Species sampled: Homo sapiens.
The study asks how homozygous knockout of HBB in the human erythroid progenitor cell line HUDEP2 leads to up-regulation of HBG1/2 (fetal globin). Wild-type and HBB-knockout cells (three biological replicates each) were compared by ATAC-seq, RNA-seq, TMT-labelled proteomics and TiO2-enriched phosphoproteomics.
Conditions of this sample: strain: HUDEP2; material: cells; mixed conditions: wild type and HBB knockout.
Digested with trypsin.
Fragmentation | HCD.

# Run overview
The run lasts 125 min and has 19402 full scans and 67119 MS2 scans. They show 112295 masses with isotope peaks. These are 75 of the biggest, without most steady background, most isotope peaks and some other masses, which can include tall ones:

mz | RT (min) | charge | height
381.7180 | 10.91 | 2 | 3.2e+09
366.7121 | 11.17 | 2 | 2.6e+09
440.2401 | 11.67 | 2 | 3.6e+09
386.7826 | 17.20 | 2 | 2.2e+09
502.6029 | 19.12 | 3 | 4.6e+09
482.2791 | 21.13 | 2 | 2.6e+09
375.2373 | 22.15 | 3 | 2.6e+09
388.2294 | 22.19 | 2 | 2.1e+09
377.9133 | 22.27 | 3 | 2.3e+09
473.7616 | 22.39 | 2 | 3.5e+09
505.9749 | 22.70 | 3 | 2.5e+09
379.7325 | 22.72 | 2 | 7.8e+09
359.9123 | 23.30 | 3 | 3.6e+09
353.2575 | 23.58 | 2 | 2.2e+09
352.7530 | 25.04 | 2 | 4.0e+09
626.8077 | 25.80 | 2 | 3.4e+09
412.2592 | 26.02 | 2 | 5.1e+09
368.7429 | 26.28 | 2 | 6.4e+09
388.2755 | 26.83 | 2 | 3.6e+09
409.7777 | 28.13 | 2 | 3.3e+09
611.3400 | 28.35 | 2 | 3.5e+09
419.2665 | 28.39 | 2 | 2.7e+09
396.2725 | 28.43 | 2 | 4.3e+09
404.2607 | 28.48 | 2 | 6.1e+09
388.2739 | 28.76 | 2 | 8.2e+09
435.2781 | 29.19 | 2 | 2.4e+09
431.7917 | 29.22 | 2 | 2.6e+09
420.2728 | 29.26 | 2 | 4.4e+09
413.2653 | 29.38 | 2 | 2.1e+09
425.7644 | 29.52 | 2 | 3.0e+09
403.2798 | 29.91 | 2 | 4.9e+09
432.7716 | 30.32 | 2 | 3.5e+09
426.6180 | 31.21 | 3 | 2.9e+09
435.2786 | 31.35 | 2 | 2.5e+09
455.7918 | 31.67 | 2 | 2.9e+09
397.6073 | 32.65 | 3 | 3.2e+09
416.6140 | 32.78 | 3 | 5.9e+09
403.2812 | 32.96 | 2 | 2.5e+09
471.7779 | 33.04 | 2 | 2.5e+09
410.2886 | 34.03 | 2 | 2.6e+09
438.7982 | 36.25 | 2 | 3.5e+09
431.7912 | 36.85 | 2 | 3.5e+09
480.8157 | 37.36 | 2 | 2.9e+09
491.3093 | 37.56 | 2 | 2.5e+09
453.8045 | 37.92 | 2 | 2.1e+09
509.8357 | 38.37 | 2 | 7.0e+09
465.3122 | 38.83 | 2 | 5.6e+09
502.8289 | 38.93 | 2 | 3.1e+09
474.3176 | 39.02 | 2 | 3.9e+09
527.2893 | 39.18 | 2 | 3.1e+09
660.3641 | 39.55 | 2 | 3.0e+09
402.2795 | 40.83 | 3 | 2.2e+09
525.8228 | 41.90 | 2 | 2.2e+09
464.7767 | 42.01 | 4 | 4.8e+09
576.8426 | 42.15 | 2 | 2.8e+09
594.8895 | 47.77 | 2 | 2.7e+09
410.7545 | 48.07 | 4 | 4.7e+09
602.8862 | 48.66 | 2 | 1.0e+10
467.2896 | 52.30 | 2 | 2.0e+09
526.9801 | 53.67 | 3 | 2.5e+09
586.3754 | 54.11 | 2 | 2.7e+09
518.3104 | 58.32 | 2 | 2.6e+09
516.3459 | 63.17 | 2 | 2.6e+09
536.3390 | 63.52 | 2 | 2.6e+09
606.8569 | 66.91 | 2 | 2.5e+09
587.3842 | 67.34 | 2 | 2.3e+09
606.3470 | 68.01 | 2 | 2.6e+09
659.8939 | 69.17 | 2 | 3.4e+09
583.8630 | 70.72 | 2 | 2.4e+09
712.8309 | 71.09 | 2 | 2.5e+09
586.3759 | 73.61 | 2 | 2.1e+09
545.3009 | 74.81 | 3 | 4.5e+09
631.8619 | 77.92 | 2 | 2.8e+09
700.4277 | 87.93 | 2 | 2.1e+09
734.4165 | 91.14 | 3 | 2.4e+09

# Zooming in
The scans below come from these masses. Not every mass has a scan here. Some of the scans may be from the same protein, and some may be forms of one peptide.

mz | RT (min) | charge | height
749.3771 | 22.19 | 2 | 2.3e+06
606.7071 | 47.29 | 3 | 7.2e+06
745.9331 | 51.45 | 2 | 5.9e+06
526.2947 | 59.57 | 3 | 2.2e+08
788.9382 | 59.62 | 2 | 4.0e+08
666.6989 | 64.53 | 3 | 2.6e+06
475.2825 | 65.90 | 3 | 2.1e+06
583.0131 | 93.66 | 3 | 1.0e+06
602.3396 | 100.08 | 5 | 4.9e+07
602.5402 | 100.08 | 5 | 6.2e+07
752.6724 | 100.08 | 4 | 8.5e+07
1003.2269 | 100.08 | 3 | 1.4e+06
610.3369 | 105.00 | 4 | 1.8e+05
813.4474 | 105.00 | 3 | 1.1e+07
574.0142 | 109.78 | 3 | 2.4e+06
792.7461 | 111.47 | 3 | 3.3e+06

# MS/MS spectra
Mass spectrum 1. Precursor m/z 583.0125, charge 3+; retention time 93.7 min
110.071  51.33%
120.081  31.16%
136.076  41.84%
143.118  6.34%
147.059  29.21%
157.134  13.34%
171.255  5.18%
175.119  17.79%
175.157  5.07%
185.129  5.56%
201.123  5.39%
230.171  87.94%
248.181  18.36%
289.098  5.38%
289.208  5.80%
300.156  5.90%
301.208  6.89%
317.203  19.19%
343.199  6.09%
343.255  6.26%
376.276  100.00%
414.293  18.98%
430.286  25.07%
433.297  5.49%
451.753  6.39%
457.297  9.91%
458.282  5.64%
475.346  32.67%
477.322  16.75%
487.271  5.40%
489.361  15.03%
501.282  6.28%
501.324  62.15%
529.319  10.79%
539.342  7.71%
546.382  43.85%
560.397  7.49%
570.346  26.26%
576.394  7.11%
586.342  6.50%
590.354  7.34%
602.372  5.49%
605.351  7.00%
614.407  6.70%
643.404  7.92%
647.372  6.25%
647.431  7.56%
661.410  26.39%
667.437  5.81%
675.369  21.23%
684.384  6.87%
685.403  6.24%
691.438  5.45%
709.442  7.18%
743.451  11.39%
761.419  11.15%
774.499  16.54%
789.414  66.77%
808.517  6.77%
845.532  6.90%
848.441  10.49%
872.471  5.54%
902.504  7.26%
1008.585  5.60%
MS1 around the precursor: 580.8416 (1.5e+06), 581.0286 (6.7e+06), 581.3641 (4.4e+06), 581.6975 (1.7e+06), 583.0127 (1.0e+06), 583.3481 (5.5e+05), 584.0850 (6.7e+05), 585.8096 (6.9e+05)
Suggested sequence: [+229.1629]-SLAC[+71.0371]NIALDAVK[+229.1629] (confidence 90%)
Source protein: T-complex protein 1 subunit gamma (CCT3, P49368)
Assigned peaks: 157.134 = int LA-CO, 185.129 = int LA, 230.171 = cleaved tag, 289.098 = int C[+71.0371]N, 289.208 = a1, 300.156 = int ALD, 317.203 = b1, 376.276 = y1, 430.286 = b2, 475.346 = y2, 501.324 = b3, 546.382 = y3, 643.404 = y4-H2O, 647.372 = a4, 661.410 = y4, 675.369 = b4, 761.419 = a5, 774.499 = y5, 789.414 = b5, 845.532 = y6, 902.504 = b6

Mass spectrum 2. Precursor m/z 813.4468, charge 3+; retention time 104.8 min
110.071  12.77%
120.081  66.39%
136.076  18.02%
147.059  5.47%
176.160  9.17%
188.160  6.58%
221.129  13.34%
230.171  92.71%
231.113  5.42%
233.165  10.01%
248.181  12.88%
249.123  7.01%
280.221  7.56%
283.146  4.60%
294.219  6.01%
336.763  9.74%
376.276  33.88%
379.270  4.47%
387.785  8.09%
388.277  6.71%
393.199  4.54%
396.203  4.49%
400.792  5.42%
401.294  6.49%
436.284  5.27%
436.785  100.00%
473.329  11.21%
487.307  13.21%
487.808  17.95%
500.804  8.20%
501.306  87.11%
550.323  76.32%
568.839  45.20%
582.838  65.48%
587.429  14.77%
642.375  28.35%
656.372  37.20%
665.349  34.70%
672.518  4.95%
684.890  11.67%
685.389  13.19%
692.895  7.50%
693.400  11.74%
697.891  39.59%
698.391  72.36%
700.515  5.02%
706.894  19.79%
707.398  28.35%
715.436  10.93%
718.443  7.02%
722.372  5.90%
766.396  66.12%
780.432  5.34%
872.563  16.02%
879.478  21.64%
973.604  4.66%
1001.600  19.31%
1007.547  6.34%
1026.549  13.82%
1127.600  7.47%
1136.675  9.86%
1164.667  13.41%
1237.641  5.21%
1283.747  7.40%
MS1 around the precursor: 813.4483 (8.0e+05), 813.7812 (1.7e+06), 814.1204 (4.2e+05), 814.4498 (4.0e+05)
Suggested sequence: [+229.1629]-K[+229.1629]IGDEYFTFITDC[+71.0371]K[+229.1629] (confidence 90%)
Source protein: T-complex protein 1 subunit gamma (CCT3, P49368)
Assigned peaks: 120.081 = imm F, 136.076 = imm Y, 221.129 = int FT-CO, 230.171 = cleaved tag, 231.113 = int FT-H2O, 249.123 = int FT, 294.219 = b1(2+), 376.276 = y1, 379.270 = b3(2+), 436.785 = b4(2+), 501.306 = b5(2+), 550.323 = y2, 582.838 = b6(2+), 587.429 = b1, 656.372 = b7(2+), 665.349 = y3, 672.518 = a2, 697.891 = b8-H2O(2+), 700.515 = b2, 706.894 = b8(2+), 707.398 = b8(2+) isotope, 766.396 = y4, 780.432 = b9(2+), 872.563 = b4, 879.478 = y5, 973.604 = a5, 1001.600 = b5, 1026.549 = y6, 1127.600 = y7, 1136.675 = a6, 1164.667 = b6

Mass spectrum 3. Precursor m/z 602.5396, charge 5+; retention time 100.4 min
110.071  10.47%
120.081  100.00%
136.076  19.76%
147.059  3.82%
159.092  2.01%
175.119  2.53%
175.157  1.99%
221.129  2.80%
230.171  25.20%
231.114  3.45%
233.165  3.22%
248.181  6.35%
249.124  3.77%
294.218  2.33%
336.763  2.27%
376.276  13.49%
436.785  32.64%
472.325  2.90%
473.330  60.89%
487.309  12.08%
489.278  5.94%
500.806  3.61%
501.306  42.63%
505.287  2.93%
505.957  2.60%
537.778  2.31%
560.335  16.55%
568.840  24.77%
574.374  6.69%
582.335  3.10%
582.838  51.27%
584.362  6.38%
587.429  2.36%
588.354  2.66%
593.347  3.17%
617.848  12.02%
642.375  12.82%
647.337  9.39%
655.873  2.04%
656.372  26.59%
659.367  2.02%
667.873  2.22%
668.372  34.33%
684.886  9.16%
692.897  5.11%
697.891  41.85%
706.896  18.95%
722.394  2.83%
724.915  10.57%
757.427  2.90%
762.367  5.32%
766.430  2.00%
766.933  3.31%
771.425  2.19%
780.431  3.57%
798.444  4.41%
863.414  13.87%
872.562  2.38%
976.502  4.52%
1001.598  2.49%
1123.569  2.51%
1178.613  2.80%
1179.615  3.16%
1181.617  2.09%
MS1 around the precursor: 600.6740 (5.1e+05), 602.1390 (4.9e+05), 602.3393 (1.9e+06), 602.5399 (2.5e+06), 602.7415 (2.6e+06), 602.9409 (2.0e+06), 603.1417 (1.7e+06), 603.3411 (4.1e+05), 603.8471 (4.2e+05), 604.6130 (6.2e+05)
Suggested sequence: [+229.1629]-K[+229.1629]IGDEYFTFITDC[+71.0371]K[+229.1629]DPK[+229.1629] at M+1 (confidence 90%)
Source protein: T-complex protein 1 subunit gamma (CCT3, P49368)
Assigned peaks: 120.081 = imm F, 136.076 = imm Y, 221.129 = int FT-CO, 230.171 = cleaved tag, 231.114 = int FT-H2O, 249.124 = int FT, 294.218 = b1(2+), 376.276 = y1, 436.785 = b4(2+), 473.330 = y2, 501.306 = b5(2+), 560.335 = y5(2+), 582.838 = b6(2+), 587.429 = b1, 588.354 = y3, 617.848 = y6(2+), 647.337 = int DC[+71.0371]K[+229.1629], 656.372 = b7(2+), 659.367 = y7-H2O(2+), 668.372 = y7(2+), 697.891 = b8-H2O(2+), 706.896 = b8(2+), 724.915 = y8(2+), 762.367 = int DC[+71.0371]K[+229.1629]D, 771.425 = b9-H2O(2+), 780.431 = b9(2+), 798.444 = y9(2+), 872.562 = b4, 1001.598 = b5

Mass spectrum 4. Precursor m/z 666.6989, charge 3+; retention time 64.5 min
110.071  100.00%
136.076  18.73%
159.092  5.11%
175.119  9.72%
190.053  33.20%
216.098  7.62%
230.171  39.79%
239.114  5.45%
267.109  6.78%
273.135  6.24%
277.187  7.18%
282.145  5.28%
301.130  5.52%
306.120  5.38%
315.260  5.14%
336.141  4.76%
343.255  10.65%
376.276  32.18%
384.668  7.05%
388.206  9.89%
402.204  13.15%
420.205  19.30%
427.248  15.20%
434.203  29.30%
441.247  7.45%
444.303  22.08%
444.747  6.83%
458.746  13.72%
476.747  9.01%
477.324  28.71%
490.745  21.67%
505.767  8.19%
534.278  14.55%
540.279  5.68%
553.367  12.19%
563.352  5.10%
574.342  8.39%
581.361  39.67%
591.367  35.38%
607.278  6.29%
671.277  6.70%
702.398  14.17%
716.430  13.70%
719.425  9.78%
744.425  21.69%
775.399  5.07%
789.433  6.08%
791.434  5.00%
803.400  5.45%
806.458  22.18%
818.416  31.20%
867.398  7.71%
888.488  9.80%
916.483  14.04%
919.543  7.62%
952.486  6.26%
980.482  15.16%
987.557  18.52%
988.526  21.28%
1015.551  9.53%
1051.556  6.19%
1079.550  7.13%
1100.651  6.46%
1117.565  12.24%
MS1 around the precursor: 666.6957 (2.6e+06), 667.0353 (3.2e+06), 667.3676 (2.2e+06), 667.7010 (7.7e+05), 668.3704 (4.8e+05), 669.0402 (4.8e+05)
Suggested sequence: [Acetyl]-M[Oxidation]MGHRPVLVLSQNTK[TMT6plex] (confidence 90%) / [Acetyl]-MM[Oxidation]GHRPVLVLSQNTK[TMT6plex] (confidence 5%)
Source protein: T-complex protein 1 subunit gamma (CCT3, P49368)
Assigned peaks for the first candidate: 110.071 = imm H, 190.053 = b1, 216.098 = int SQ, 230.171 = cleaved tag, 336.141 = b5(2+), 376.276 = y1, 384.668 = b6(2+), 434.203 = b7(2+), 477.324 = y2, 490.745 = b8(2+), 540.279 = b9(2+), 574.342 = y3-NH3, 591.367 = y3, 607.278 = b5-CH4SO, 671.277 = b5, 702.398 = y4-NH3, 719.425 = y4, 789.433 = y5-NH3, 803.400 = b14-NH3(2+), 806.458 = y5, 867.398 = b7, 916.483 = b8-CH4SO, 919.543 = y6, 952.486 = a8, 980.482 = b8, 1015.551 = b9-CH4SO, 1051.556 = a9, 1079.550 = b9
Apparently also in the isolation window: [TMT6plex]-LTHYHEGLPTTWGTR/3 at m/z 666.68, with 175.119 = y1, 444.303 = b2, 581.361 = b3, 744.425 = b4, 818.416 = y7, 988.526 = y9, 1117.565 = y10

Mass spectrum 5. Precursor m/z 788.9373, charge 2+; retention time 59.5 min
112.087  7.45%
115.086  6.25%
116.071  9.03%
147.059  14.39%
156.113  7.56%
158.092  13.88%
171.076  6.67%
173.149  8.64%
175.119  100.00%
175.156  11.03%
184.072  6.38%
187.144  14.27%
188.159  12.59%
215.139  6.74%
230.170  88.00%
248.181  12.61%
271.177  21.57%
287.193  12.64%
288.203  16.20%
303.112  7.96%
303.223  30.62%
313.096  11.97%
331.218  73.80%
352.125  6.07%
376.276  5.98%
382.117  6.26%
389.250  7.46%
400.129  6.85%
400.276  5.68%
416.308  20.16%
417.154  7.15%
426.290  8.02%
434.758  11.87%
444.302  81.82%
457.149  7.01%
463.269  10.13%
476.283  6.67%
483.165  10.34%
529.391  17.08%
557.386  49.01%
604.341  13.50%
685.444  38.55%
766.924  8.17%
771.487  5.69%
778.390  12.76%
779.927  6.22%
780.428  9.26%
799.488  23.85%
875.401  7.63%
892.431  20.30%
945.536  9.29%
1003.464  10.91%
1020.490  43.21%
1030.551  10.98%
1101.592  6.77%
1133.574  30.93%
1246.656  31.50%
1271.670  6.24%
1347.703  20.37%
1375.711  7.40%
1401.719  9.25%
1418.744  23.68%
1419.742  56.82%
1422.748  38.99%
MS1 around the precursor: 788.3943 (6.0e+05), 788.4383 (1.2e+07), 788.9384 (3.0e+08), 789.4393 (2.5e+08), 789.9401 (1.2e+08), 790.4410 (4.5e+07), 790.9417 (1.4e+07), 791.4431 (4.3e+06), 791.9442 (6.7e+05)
Suggested sequence: [+229.1629]-TLIQNC[+71.0371]GASTIR (confidence 90%)
Source protein: T-complex protein 1 subunit gamma (CCT3, P49368)
Assigned peaks: 112.087 = imm R-NH3, 158.092 = y1-NH3, 175.119 = y1, 187.144 = int TI-CO, 215.139 = int TI, 230.170 = cleaved tag, 271.177 = y2-NH3, 288.203 = y2, 303.112 = int C[+71.0371]GA, 303.223 = a1, 331.218 = b1, 389.250 = y3, 416.308 = a2, 417.154 = int QNC[+71.0371], 426.290 = b2-H2O, 444.302 = b2, 476.283 = y4, 529.391 = a3, 557.386 = b3, 604.341 = y6, 685.444 = b4, 771.487 = a5, 778.390 = y7, 779.927 = p-H2O(2+), 780.428 = p-NH3(2+), 799.488 = b5, 875.401 = y8-NH3, 892.431 = y8, 1003.464 = y9-NH3, 1020.490 = y9, 1030.551 = b7, 1101.592 = b8, 1133.574 = y10, 1246.656 = y11, 1271.670 = b10-H2O

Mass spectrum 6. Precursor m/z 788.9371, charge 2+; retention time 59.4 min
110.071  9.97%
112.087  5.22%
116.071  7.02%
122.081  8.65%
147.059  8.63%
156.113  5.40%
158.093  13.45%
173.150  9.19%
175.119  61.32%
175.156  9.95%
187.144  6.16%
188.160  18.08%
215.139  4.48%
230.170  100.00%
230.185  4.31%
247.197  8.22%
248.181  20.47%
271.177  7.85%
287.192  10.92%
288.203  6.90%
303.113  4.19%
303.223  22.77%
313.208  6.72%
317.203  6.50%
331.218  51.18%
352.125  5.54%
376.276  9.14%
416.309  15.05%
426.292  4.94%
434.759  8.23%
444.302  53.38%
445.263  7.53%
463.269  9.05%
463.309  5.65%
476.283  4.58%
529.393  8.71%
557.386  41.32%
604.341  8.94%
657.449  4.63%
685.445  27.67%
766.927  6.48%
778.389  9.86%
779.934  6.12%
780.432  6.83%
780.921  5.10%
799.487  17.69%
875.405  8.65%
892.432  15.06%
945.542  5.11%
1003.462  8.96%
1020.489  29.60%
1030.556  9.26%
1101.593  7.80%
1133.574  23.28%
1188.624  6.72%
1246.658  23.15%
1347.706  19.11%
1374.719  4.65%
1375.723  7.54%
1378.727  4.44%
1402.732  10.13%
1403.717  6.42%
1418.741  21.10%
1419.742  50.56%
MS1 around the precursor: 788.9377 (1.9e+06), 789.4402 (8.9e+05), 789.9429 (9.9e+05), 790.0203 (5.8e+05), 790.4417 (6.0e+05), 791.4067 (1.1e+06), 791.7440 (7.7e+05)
Same precursor as scan 5 and at about the same time. Shared peaks include that scan's y2, y4, y6, y7, y8, y9, y10 and y11.
Suggested sequence: [+229.1629]-TLIQNC[+71.0371]GASTIR (confidence 90%)
Source protein: T-complex protein 1 subunit gamma (CCT3, P49368)
Assigned peaks: 112.087 = imm R-NH3, 158.093 = y1-NH3, 175.119 = y1, 187.144 = int TI-CO, 215.139 = int TI, 230.170 = cleaved tag, 271.177 = y2-NH3, 288.203 = y2, 303.113 = int C[+71.0371]GA, 303.223 = a1, 331.218 = b1, 416.309 = a2, 426.292 = b2-H2O, 444.302 = b2, 476.283 = y4, 529.393 = a3, 557.386 = b3, 604.341 = y6, 657.449 = a4, 685.445 = b4, 778.389 = y7, 779.934 = p-H2O(2+), 780.432 = p-NH3(2+), 799.487 = b5, 875.405 = y8-NH3, 892.432 = y8, 1003.462 = y9-NH3, 1020.489 = y9, 1030.556 = b7, 1101.593 = b8, 1133.574 = y10, 1188.624 = b9, 1246.658 = y11

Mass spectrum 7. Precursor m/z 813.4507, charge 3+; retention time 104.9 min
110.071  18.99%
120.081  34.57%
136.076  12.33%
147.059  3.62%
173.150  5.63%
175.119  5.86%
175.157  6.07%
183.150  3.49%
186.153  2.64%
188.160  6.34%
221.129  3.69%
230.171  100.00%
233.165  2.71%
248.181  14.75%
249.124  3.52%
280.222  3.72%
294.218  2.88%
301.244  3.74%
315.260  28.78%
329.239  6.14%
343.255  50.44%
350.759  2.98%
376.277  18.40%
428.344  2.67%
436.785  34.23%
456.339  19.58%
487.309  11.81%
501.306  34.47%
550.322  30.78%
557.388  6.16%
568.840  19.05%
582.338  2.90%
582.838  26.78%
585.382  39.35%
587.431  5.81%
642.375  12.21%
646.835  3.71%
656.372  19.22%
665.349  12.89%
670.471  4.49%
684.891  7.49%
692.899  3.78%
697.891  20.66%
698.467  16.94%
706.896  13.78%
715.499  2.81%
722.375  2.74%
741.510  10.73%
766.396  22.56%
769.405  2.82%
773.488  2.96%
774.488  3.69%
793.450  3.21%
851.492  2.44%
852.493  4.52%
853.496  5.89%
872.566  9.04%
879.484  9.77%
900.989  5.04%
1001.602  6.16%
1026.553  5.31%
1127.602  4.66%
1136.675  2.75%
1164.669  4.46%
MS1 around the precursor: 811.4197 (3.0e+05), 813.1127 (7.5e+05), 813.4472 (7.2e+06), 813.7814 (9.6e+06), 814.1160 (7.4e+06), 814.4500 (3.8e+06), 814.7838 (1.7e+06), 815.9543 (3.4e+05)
The same precursor as scan 2 and at about the same time. Shared peaks include scan 2's b8(2+), y1, y2, y3, y4, y5, y6 and y7.
Suggested sequence: [+229.1629]-K[+229.1629]IGDEYFTFITDC[+71.0371]K[+229.1629] (confidence 90%)
Source protein: T-complex protein 1 subunit gamma (CCT3, P49368)
Assigned peaks: 120.081 = imm F, 136.076 = imm Y, 221.129 = int FT-CO, 230.171 = cleaved tag, 249.124 = int FT, 294.218 = b1(2+), 350.759 = b2(2+), 376.277 = y1, 436.785 = b4(2+), 501.306 = b5(2+), 550.322 = y2, 582.838 = b6(2+), 587.431 = b1, 656.372 = b7(2+), 665.349 = y3, 697.891 = b8-H2O(2+), 706.896 = b8(2+), 766.396 = y4, 872.566 = b4, 879.484 = y5, 1001.602 = b5, 1026.553 = y6, 1127.602 = y7, 1136.675 = a6, 1164.669 = b6

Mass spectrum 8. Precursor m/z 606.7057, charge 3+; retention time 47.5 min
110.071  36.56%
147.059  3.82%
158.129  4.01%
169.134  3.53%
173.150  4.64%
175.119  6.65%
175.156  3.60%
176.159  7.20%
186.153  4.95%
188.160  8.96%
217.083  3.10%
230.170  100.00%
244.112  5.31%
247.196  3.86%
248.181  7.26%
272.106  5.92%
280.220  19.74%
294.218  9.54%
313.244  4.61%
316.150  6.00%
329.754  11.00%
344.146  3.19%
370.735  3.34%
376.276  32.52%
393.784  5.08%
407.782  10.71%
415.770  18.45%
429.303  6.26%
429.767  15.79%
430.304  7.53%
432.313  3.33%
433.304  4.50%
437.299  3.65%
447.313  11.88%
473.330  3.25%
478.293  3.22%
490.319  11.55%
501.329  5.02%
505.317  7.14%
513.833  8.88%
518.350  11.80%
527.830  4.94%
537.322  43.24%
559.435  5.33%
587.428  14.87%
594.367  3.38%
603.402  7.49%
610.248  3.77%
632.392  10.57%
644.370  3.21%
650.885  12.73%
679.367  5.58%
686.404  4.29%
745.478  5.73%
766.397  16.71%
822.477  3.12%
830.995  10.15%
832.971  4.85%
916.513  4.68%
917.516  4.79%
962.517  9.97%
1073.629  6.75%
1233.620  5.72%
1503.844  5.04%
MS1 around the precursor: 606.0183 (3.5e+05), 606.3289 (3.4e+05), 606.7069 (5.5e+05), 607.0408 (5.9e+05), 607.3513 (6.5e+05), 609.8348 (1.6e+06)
Suggested sequence: [TMT6plex]-K[TMT6plex]VQSGN[Deamidated]INAAK[TMT6plex] (confidence 98%)
Source protein: T-complex protein 1 subunit gamma (CCT3, P49368)
Assigned peaks: 230.170 = cleaved tag, 294.218 = b1(2+), 376.276 = y1, 407.782 = b3(2+), 429.303 = y2-H2O, 447.313 = y2, 518.350 = y3, 537.322 = b6(2+), 559.435 = a1, 587.428 = b1, 632.392 = y4, 650.885 = b8(2+), 686.404 = b9(2+), 745.478 = y5, 1073.629 = b6

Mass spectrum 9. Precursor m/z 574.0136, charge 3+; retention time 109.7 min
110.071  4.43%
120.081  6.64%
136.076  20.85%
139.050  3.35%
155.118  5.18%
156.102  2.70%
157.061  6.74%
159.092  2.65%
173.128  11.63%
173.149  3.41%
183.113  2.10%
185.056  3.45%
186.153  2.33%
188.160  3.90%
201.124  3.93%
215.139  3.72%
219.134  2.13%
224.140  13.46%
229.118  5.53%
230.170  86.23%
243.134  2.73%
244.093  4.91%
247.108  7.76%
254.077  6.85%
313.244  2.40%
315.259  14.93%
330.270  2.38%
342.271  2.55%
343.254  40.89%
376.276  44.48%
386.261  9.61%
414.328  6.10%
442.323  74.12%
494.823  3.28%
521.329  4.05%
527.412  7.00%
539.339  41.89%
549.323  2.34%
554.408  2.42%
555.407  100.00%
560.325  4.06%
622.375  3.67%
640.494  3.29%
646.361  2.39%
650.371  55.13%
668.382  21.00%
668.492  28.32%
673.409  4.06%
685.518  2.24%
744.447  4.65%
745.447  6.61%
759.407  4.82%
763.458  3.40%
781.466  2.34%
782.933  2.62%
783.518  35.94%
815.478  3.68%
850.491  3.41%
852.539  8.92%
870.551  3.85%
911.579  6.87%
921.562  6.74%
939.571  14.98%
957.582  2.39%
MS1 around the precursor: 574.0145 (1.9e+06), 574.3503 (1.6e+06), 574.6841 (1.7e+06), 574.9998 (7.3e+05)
Suggested sequence: [TMT6plex]-IVLLDSS[Dehydrated]LEYK[TMT6plex] (confidence 85%) / anything else (confidence 15%)
Source protein: T-complex protein 1 subunit gamma (CCT3, P49368)
Assigned peaks: 136.076 = imm Y, 139.050 = int SS[Dehydrated]-H2O, 155.118 = int S[Dehydrated]L-CO, 157.061 = int SS[Dehydrated], 183.113 = int S[Dehydrated]L, 201.124 = int LD-CO, 215.139 = int LE-CO, 229.118 = int LD, 230.170 = cleaved tag, 243.134 = int LE, 315.259 = a1, 343.254 = b1, 376.276 = y1, 414.328 = a2, 442.323 = b2, 521.329 = y2-H2O, 527.412 = a3, 539.339 = y2, 555.407 = b3, 640.494 = a4, 650.371 = y3-H2O, 668.382 = y3, 668.492 = b4, 763.458 = y4-H2O, 781.466 = y4, 783.518 = b5, 850.491 = y5, 852.539 = b6-H2O, 870.551 = b6, 911.579 = a7, 921.562 = b7-H2O, 939.571 = b7

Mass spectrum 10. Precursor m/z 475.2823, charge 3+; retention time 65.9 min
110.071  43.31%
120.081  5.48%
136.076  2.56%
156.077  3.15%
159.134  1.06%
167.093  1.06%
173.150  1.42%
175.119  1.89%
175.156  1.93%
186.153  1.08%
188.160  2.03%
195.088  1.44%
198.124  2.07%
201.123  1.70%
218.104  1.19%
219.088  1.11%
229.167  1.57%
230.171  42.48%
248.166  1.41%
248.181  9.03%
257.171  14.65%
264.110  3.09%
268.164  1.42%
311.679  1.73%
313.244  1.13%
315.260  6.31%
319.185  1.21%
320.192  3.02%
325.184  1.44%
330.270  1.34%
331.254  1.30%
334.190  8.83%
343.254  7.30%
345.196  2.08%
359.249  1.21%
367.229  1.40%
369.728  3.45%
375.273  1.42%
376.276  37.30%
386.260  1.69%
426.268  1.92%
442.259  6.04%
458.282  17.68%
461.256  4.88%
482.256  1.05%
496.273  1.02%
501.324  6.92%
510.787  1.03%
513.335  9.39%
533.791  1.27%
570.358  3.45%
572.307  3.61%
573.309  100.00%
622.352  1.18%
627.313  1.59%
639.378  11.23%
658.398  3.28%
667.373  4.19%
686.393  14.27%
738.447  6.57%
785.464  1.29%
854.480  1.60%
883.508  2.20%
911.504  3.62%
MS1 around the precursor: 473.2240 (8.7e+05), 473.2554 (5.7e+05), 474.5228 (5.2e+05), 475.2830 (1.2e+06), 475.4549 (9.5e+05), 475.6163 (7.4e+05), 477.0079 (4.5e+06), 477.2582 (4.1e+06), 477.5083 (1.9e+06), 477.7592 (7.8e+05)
Suggested sequence: [TMT6plex]-IDDIVS[Dehydrated]GHK[TMT6plex] (confidence 90%)
Source protein: T-complex protein 1 subunit gamma (CCT3, P49368)
Assigned peaks: 110.071 = imm H, 167.093 = int GH-CO, 195.088 = int GH, 230.171 = cleaved tag, 257.171 = y2(2+), 264.110 = int S[Dehydrated]GH, 311.679 = y4-NH3(2+), 315.260 = a1, 320.192 = y4(2+), 343.254 = b1, 359.249 = y1-NH3, 369.728 = y5(2+), 376.276 = y1, 426.268 = y6(2+), 458.282 = b2, 513.335 = y2, 570.358 = y3, 573.309 = b3, 622.352 = y4-NH3, 639.378 = y4, 658.398 = a4, 686.393 = b4, 738.447 = y5, 785.464 = b5, 854.480 = b6, 883.508 = a7, 911.504 = b7

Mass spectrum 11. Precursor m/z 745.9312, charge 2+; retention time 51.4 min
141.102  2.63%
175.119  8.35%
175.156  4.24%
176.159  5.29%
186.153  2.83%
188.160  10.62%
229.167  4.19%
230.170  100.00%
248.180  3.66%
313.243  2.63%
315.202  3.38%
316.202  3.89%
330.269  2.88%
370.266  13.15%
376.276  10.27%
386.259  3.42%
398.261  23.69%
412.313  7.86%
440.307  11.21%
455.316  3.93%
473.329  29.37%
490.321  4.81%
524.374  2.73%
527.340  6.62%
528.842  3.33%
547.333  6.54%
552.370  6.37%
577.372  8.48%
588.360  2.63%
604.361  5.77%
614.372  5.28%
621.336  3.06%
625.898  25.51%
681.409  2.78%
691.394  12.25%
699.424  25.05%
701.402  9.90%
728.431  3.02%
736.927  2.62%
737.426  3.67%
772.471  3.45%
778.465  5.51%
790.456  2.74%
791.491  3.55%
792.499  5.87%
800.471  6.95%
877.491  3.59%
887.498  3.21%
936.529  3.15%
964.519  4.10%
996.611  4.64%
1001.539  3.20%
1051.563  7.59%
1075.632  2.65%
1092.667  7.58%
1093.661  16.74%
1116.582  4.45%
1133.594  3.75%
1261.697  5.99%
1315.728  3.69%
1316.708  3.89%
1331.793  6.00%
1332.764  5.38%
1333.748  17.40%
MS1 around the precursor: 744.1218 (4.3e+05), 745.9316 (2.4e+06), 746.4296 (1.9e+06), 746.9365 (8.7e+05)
Suggested sequence: [TMT6plex]-PLSSSVSNNK[TMT6plex] (confidence 99%)
Source protein: YTH domain-containing protein 1 (YTHDC1, Q96MU7)
Assigned peaks: 230.170 = cleaved tag, 376.276 = y1, 412.313 = a2, 440.307 = b2, 490.321 = y2, 527.340 = b3, 604.361 = y3, 614.372 = b4, 691.394 = y4, 701.402 = b5, 736.927 = p-H2O(2+), 737.426 = p-NH3(2+), 772.471 = a6, 790.456 = y5, 800.471 = b6, 877.491 = y6, 887.498 = b7, 964.519 = y7, 1001.539 = b8, 1051.563 = y8

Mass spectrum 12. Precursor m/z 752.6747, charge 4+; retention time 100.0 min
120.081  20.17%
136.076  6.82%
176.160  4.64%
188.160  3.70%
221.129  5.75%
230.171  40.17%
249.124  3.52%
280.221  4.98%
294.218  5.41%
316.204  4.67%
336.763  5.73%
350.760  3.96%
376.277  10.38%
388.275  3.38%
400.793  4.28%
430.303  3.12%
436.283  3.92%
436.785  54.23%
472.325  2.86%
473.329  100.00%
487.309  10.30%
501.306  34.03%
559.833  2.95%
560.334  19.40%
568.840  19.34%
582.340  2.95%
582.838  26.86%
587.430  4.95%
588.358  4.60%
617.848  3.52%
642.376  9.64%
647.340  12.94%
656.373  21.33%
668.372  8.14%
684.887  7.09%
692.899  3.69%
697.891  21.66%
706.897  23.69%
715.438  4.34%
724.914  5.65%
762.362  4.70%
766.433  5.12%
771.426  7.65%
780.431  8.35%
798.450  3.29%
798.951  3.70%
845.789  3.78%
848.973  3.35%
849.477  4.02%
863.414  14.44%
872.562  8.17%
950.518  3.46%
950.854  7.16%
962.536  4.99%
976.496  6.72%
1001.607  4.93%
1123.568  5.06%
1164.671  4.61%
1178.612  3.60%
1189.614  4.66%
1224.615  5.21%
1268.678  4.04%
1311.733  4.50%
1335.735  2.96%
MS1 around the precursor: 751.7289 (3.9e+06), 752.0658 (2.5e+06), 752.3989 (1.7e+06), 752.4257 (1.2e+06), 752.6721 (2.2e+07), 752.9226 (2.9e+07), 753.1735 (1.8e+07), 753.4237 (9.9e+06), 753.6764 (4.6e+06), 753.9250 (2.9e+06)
Against scan 7, the neutral mass is about 569.34 Da heavier. Shared peaks include that scan's b4(2+), b5, b5(2+), b6, b6(2+), b7(2+), b8(2+) and y1. Shifted by that mass: scan 7's y4 to 1335.735 (y7 here).
Suggested sequence: [+229.1629]-K[+229.1629]IGDEYFTFITDC[+71.0371]K[+229.1629]DPK[+229.1629] (confidence 90%)
Source protein: T-complex protein 1 subunit gamma (CCT3, P49368)
Assigned peaks: 120.081 = imm F, 136.076 = imm Y, 221.129 = int FT-CO, 230.171 = cleaved tag, 249.124 = int FT, 294.218 = b1(2+), 350.760 = b2(2+), 376.277 = y1, 436.785 = b4(2+), 473.329 = y2, 501.306 = b5(2+), 560.334 = y5(2+), 582.838 = b6(2+), 587.430 = b1, 588.358 = y3, 617.848 = y6(2+), 647.340 = int DC[+71.0371]K[+229.1629], 656.373 = b7(2+), 668.372 = y7(2+), 697.891 = b8-H2O(2+), 706.897 = b8(2+), 724.914 = y8(2+), 762.362 = int DC[+71.0371]K[+229.1629]D, 771.426 = b9-H2O(2+), 780.431 = b9(2+), 798.450 = y9(2+), 798.951 = y9(2+) isotope, 845.789 = b15(3+), 848.973 = y10(2+), 849.477 = y10(2+) isotope, 872.562 = b4, 1001.607 = b5, 1164.671 = b6, 1311.733 = b7, 1335.735 = y7

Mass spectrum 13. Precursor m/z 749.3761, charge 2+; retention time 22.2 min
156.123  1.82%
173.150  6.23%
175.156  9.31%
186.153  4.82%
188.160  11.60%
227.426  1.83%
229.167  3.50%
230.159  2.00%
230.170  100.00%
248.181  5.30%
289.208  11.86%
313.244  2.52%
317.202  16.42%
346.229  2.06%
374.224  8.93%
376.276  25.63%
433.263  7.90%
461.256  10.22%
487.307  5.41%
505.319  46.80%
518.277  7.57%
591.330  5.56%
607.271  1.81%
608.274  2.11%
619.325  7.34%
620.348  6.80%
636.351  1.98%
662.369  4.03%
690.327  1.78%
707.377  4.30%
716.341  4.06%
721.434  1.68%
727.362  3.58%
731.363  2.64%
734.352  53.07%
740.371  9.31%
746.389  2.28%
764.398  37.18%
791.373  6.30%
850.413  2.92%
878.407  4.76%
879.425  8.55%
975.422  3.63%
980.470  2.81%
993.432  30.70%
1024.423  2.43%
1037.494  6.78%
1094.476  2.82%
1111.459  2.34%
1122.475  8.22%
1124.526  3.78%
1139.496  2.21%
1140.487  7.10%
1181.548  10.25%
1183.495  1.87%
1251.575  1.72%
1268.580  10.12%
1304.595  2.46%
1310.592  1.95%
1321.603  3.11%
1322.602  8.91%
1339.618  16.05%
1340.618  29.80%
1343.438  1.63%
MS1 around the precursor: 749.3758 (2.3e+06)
Suggested sequence: [TMT6plex]-SGSGTDGSDEK[TMT6plex] (confidence 99%)
Source protein: YTH domain-containing protein 1 (YTHDC1, Q96MU7)
Assigned peaks: 230.170 = cleaved tag, 289.208 = a1, 317.202 = b1, 346.229 = a2, 374.224 = b2, 376.276 = y1, 433.263 = a3, 461.256 = b3, 487.307 = y2-H2O, 505.319 = y2, 518.277 = b4, 591.330 = a5, 619.325 = b5, 620.348 = y3, 707.377 = y4, 716.341 = b6-H2O, 734.352 = b6, 740.371 = p-H2O(2+), 746.389 = y5-H2O, 764.398 = y5, 791.373 = b7, 850.413 = a8, 878.407 = b8, 879.425 = y6, 975.422 = b9-H2O, 980.470 = y7, 993.432 = b9, 1037.494 = y8, 1094.476 = a10, 1122.475 = b10, 1124.526 = y9, 1181.548 = y10

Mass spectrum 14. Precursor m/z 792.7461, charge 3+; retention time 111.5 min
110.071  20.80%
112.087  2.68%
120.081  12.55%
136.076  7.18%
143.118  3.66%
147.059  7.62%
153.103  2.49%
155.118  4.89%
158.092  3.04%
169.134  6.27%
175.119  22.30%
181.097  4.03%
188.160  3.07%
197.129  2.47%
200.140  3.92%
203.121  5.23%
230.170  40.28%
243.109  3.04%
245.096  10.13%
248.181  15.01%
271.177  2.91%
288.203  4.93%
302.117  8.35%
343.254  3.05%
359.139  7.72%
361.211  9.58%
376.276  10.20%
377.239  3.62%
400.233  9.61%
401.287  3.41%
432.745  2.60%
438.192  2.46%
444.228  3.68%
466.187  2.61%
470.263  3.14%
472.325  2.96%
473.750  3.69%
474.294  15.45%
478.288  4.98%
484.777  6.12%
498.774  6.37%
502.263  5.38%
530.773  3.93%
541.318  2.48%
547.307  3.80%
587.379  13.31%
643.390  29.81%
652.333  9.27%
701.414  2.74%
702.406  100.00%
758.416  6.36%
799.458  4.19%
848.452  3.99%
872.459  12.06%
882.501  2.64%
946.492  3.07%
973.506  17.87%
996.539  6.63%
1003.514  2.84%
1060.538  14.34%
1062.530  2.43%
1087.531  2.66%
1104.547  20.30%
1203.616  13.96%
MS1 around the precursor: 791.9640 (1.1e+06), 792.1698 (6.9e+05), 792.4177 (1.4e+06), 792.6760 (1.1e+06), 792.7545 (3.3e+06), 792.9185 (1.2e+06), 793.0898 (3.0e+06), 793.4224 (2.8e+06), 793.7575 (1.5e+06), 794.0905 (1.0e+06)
Suggested sequence: [TMT6plex]-MLLDPM[Oxidation]GGIVMTNDGNAILR (confidence 99%)
Source protein: T-complex protein 1 subunit gamma (CCT3, P49368)
Assigned peaks: 112.087 = imm R-NH3, 158.092 = y1-NH3, 175.119 = y1, 230.170 = cleaved tag, 243.109 = int GNA, 245.096 = int PM[Oxidation], 271.177 = y2-NH3, 288.203 = y2, 302.117 = int PM[Oxidation]G, 359.139 = int PM[Oxidation]GG, 361.211 = b1, 401.287 = y3, 472.325 = y4, 474.294 = b2, 587.379 = b3, 643.390 = y6, 702.406 = b4, 758.416 = y7, 799.458 = b5, 872.459 = y8, 882.501 = b6-CH4SO, 946.492 = b6, 973.506 = y9, 996.539 = b8-CH4SO, 1003.514 = b7, 1060.538 = b8, 1104.547 = y10, 1203.616 = y11

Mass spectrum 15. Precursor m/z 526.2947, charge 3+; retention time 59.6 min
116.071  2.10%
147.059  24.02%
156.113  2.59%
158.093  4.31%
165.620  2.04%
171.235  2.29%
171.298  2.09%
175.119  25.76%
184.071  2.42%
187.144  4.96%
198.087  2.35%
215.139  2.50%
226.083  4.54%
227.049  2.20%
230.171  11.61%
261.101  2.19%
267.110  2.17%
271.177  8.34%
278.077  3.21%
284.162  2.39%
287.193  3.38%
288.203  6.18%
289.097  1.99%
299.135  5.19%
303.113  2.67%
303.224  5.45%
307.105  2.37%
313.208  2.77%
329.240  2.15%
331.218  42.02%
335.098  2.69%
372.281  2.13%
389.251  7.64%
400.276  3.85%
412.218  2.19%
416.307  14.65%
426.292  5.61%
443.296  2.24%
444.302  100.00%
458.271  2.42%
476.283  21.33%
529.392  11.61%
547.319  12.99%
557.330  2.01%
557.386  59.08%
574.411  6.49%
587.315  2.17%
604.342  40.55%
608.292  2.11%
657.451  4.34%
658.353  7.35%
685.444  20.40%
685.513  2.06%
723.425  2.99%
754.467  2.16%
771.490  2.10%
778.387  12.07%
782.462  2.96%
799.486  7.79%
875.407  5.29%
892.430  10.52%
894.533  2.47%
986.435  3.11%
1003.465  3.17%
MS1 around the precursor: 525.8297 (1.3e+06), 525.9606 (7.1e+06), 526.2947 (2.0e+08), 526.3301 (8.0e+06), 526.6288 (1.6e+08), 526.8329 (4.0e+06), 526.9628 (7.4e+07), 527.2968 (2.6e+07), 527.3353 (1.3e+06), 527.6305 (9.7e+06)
The same neutral mass as scan 5, in a different charge state and at about the same time. Shared peaks include scan 5's b5, y1, y2, y3, y4, y6, y7 and y8.
Suggested sequence: [+229.1629]-TLIQNC[+71.0371]GASTIR (confidence 90%)
Source protein: T-complex protein 1 subunit gamma (CCT3, P49368)
Assigned peaks: 158.093 = y1-NH3, 175.119 = y1, 187.144 = int TI-CO, 215.139 = int TI, 230.171 = cleaved tag, 261.101 = int NC[+71.0371]-CO, 271.177 = y2-NH3, 288.203 = y2, 289.097 = int NC[+71.0371], 303.113 = int C[+71.0371]GA, 303.224 = a1, 331.218 = b1, 389.251 = y3, 416.307 = a2, 426.292 = b2-H2O, 444.302 = b2, 458.271 = y4-H2O, 476.283 = y4, 529.392 = a3, 547.319 = y5, 557.386 = b3, 587.315 = y6-NH3, 604.342 = y6, 657.451 = a4, 685.444 = b4, 771.490 = a5, 778.387 = y7, 782.462 = b5-NH3, 799.486 = b5, 875.407 = y8-NH3, 892.430 = y8, 1003.465 = y9-NH3

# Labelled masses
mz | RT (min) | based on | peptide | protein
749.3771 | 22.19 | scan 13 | [TMT6plex]-SGSGTDGSDEK[TMT6plex] | YTHDC1
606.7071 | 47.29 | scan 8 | [TMT6plex]-K[TMT6plex]VQSGN[Deamidated]INAAK[TMT6plex] | CCT3
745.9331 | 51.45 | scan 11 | [TMT6plex]-PLSSSVSNNK[TMT6plex] | YTHDC1
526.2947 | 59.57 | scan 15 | [+229.1629]-TLIQNC[+71.0371]GASTIR | CCT3
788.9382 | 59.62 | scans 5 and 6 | [+229.1629]-TLIQNC[+71.0371]GASTIR | CCT3
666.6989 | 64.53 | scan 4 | [Acetyl]-M[Oxidation]MGHRPVLVLSQNTK[TMT6plex] (site uncertain) | CCT3
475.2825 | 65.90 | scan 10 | [TMT6plex]-IDDIVS[Dehydrated]GHK[TMT6plex] | CCT3
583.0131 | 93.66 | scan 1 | [+229.1629]-SLAC[+71.0371]NIALDAVK[+229.1629] | CCT3
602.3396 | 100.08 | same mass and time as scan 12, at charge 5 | [+229.1629]-K[+229.1629]IGDEYFTFITDC[+71.0371]K[+229.1629]DPK[+229.1629] | CCT3
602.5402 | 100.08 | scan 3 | [+229.1629]-K[+229.1629]IGDEYFTFITDC[+71.0371]K[+229.1629]DPK[+229.1629] at M+1 | CCT3
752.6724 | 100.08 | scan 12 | [+229.1629]-K[+229.1629]IGDEYFTFITDC[+71.0371]K[+229.1629]DPK[+229.1629] | CCT3
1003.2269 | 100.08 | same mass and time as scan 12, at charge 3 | [+229.1629]-K[+229.1629]IGDEYFTFITDC[+71.0371]K[+229.1629]DPK[+229.1629] | CCT3
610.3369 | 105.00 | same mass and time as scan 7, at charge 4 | [+229.1629]-K[+229.1629]IGDEYFTFITDC[+71.0371]K[+229.1629] | CCT3
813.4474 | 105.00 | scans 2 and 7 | [+229.1629]-K[+229.1629]IGDEYFTFITDC[+71.0371]K[+229.1629] | CCT3
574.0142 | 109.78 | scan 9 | [TMT6plex]-IVLLDSS[Dehydrated]LEYK[TMT6plex] | CCT3
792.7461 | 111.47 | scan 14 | [TMT6plex]-MLLDPM[Oxidation]GGIVMTNDGNAILR | CCT3

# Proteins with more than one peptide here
- Scans 1, 2, 3, 4, 5, 6, 7, 8, 9, 10, 12, 14 and 15: 9 peptides of T-complex protein 1 subunit gamma (CCT3, P49368). These scans cover residues 1-15, 21-31, 49-68, 170-181, 238-248, 354-370, 450-461 and 519-527 of its 545 residues.
- Scans 11 and 13: 2 peptides of YTH domain-containing protein 1 (YTHDC1, Q96MU7). These scans cover residues 73-82 and 287-297 of its 727 residues.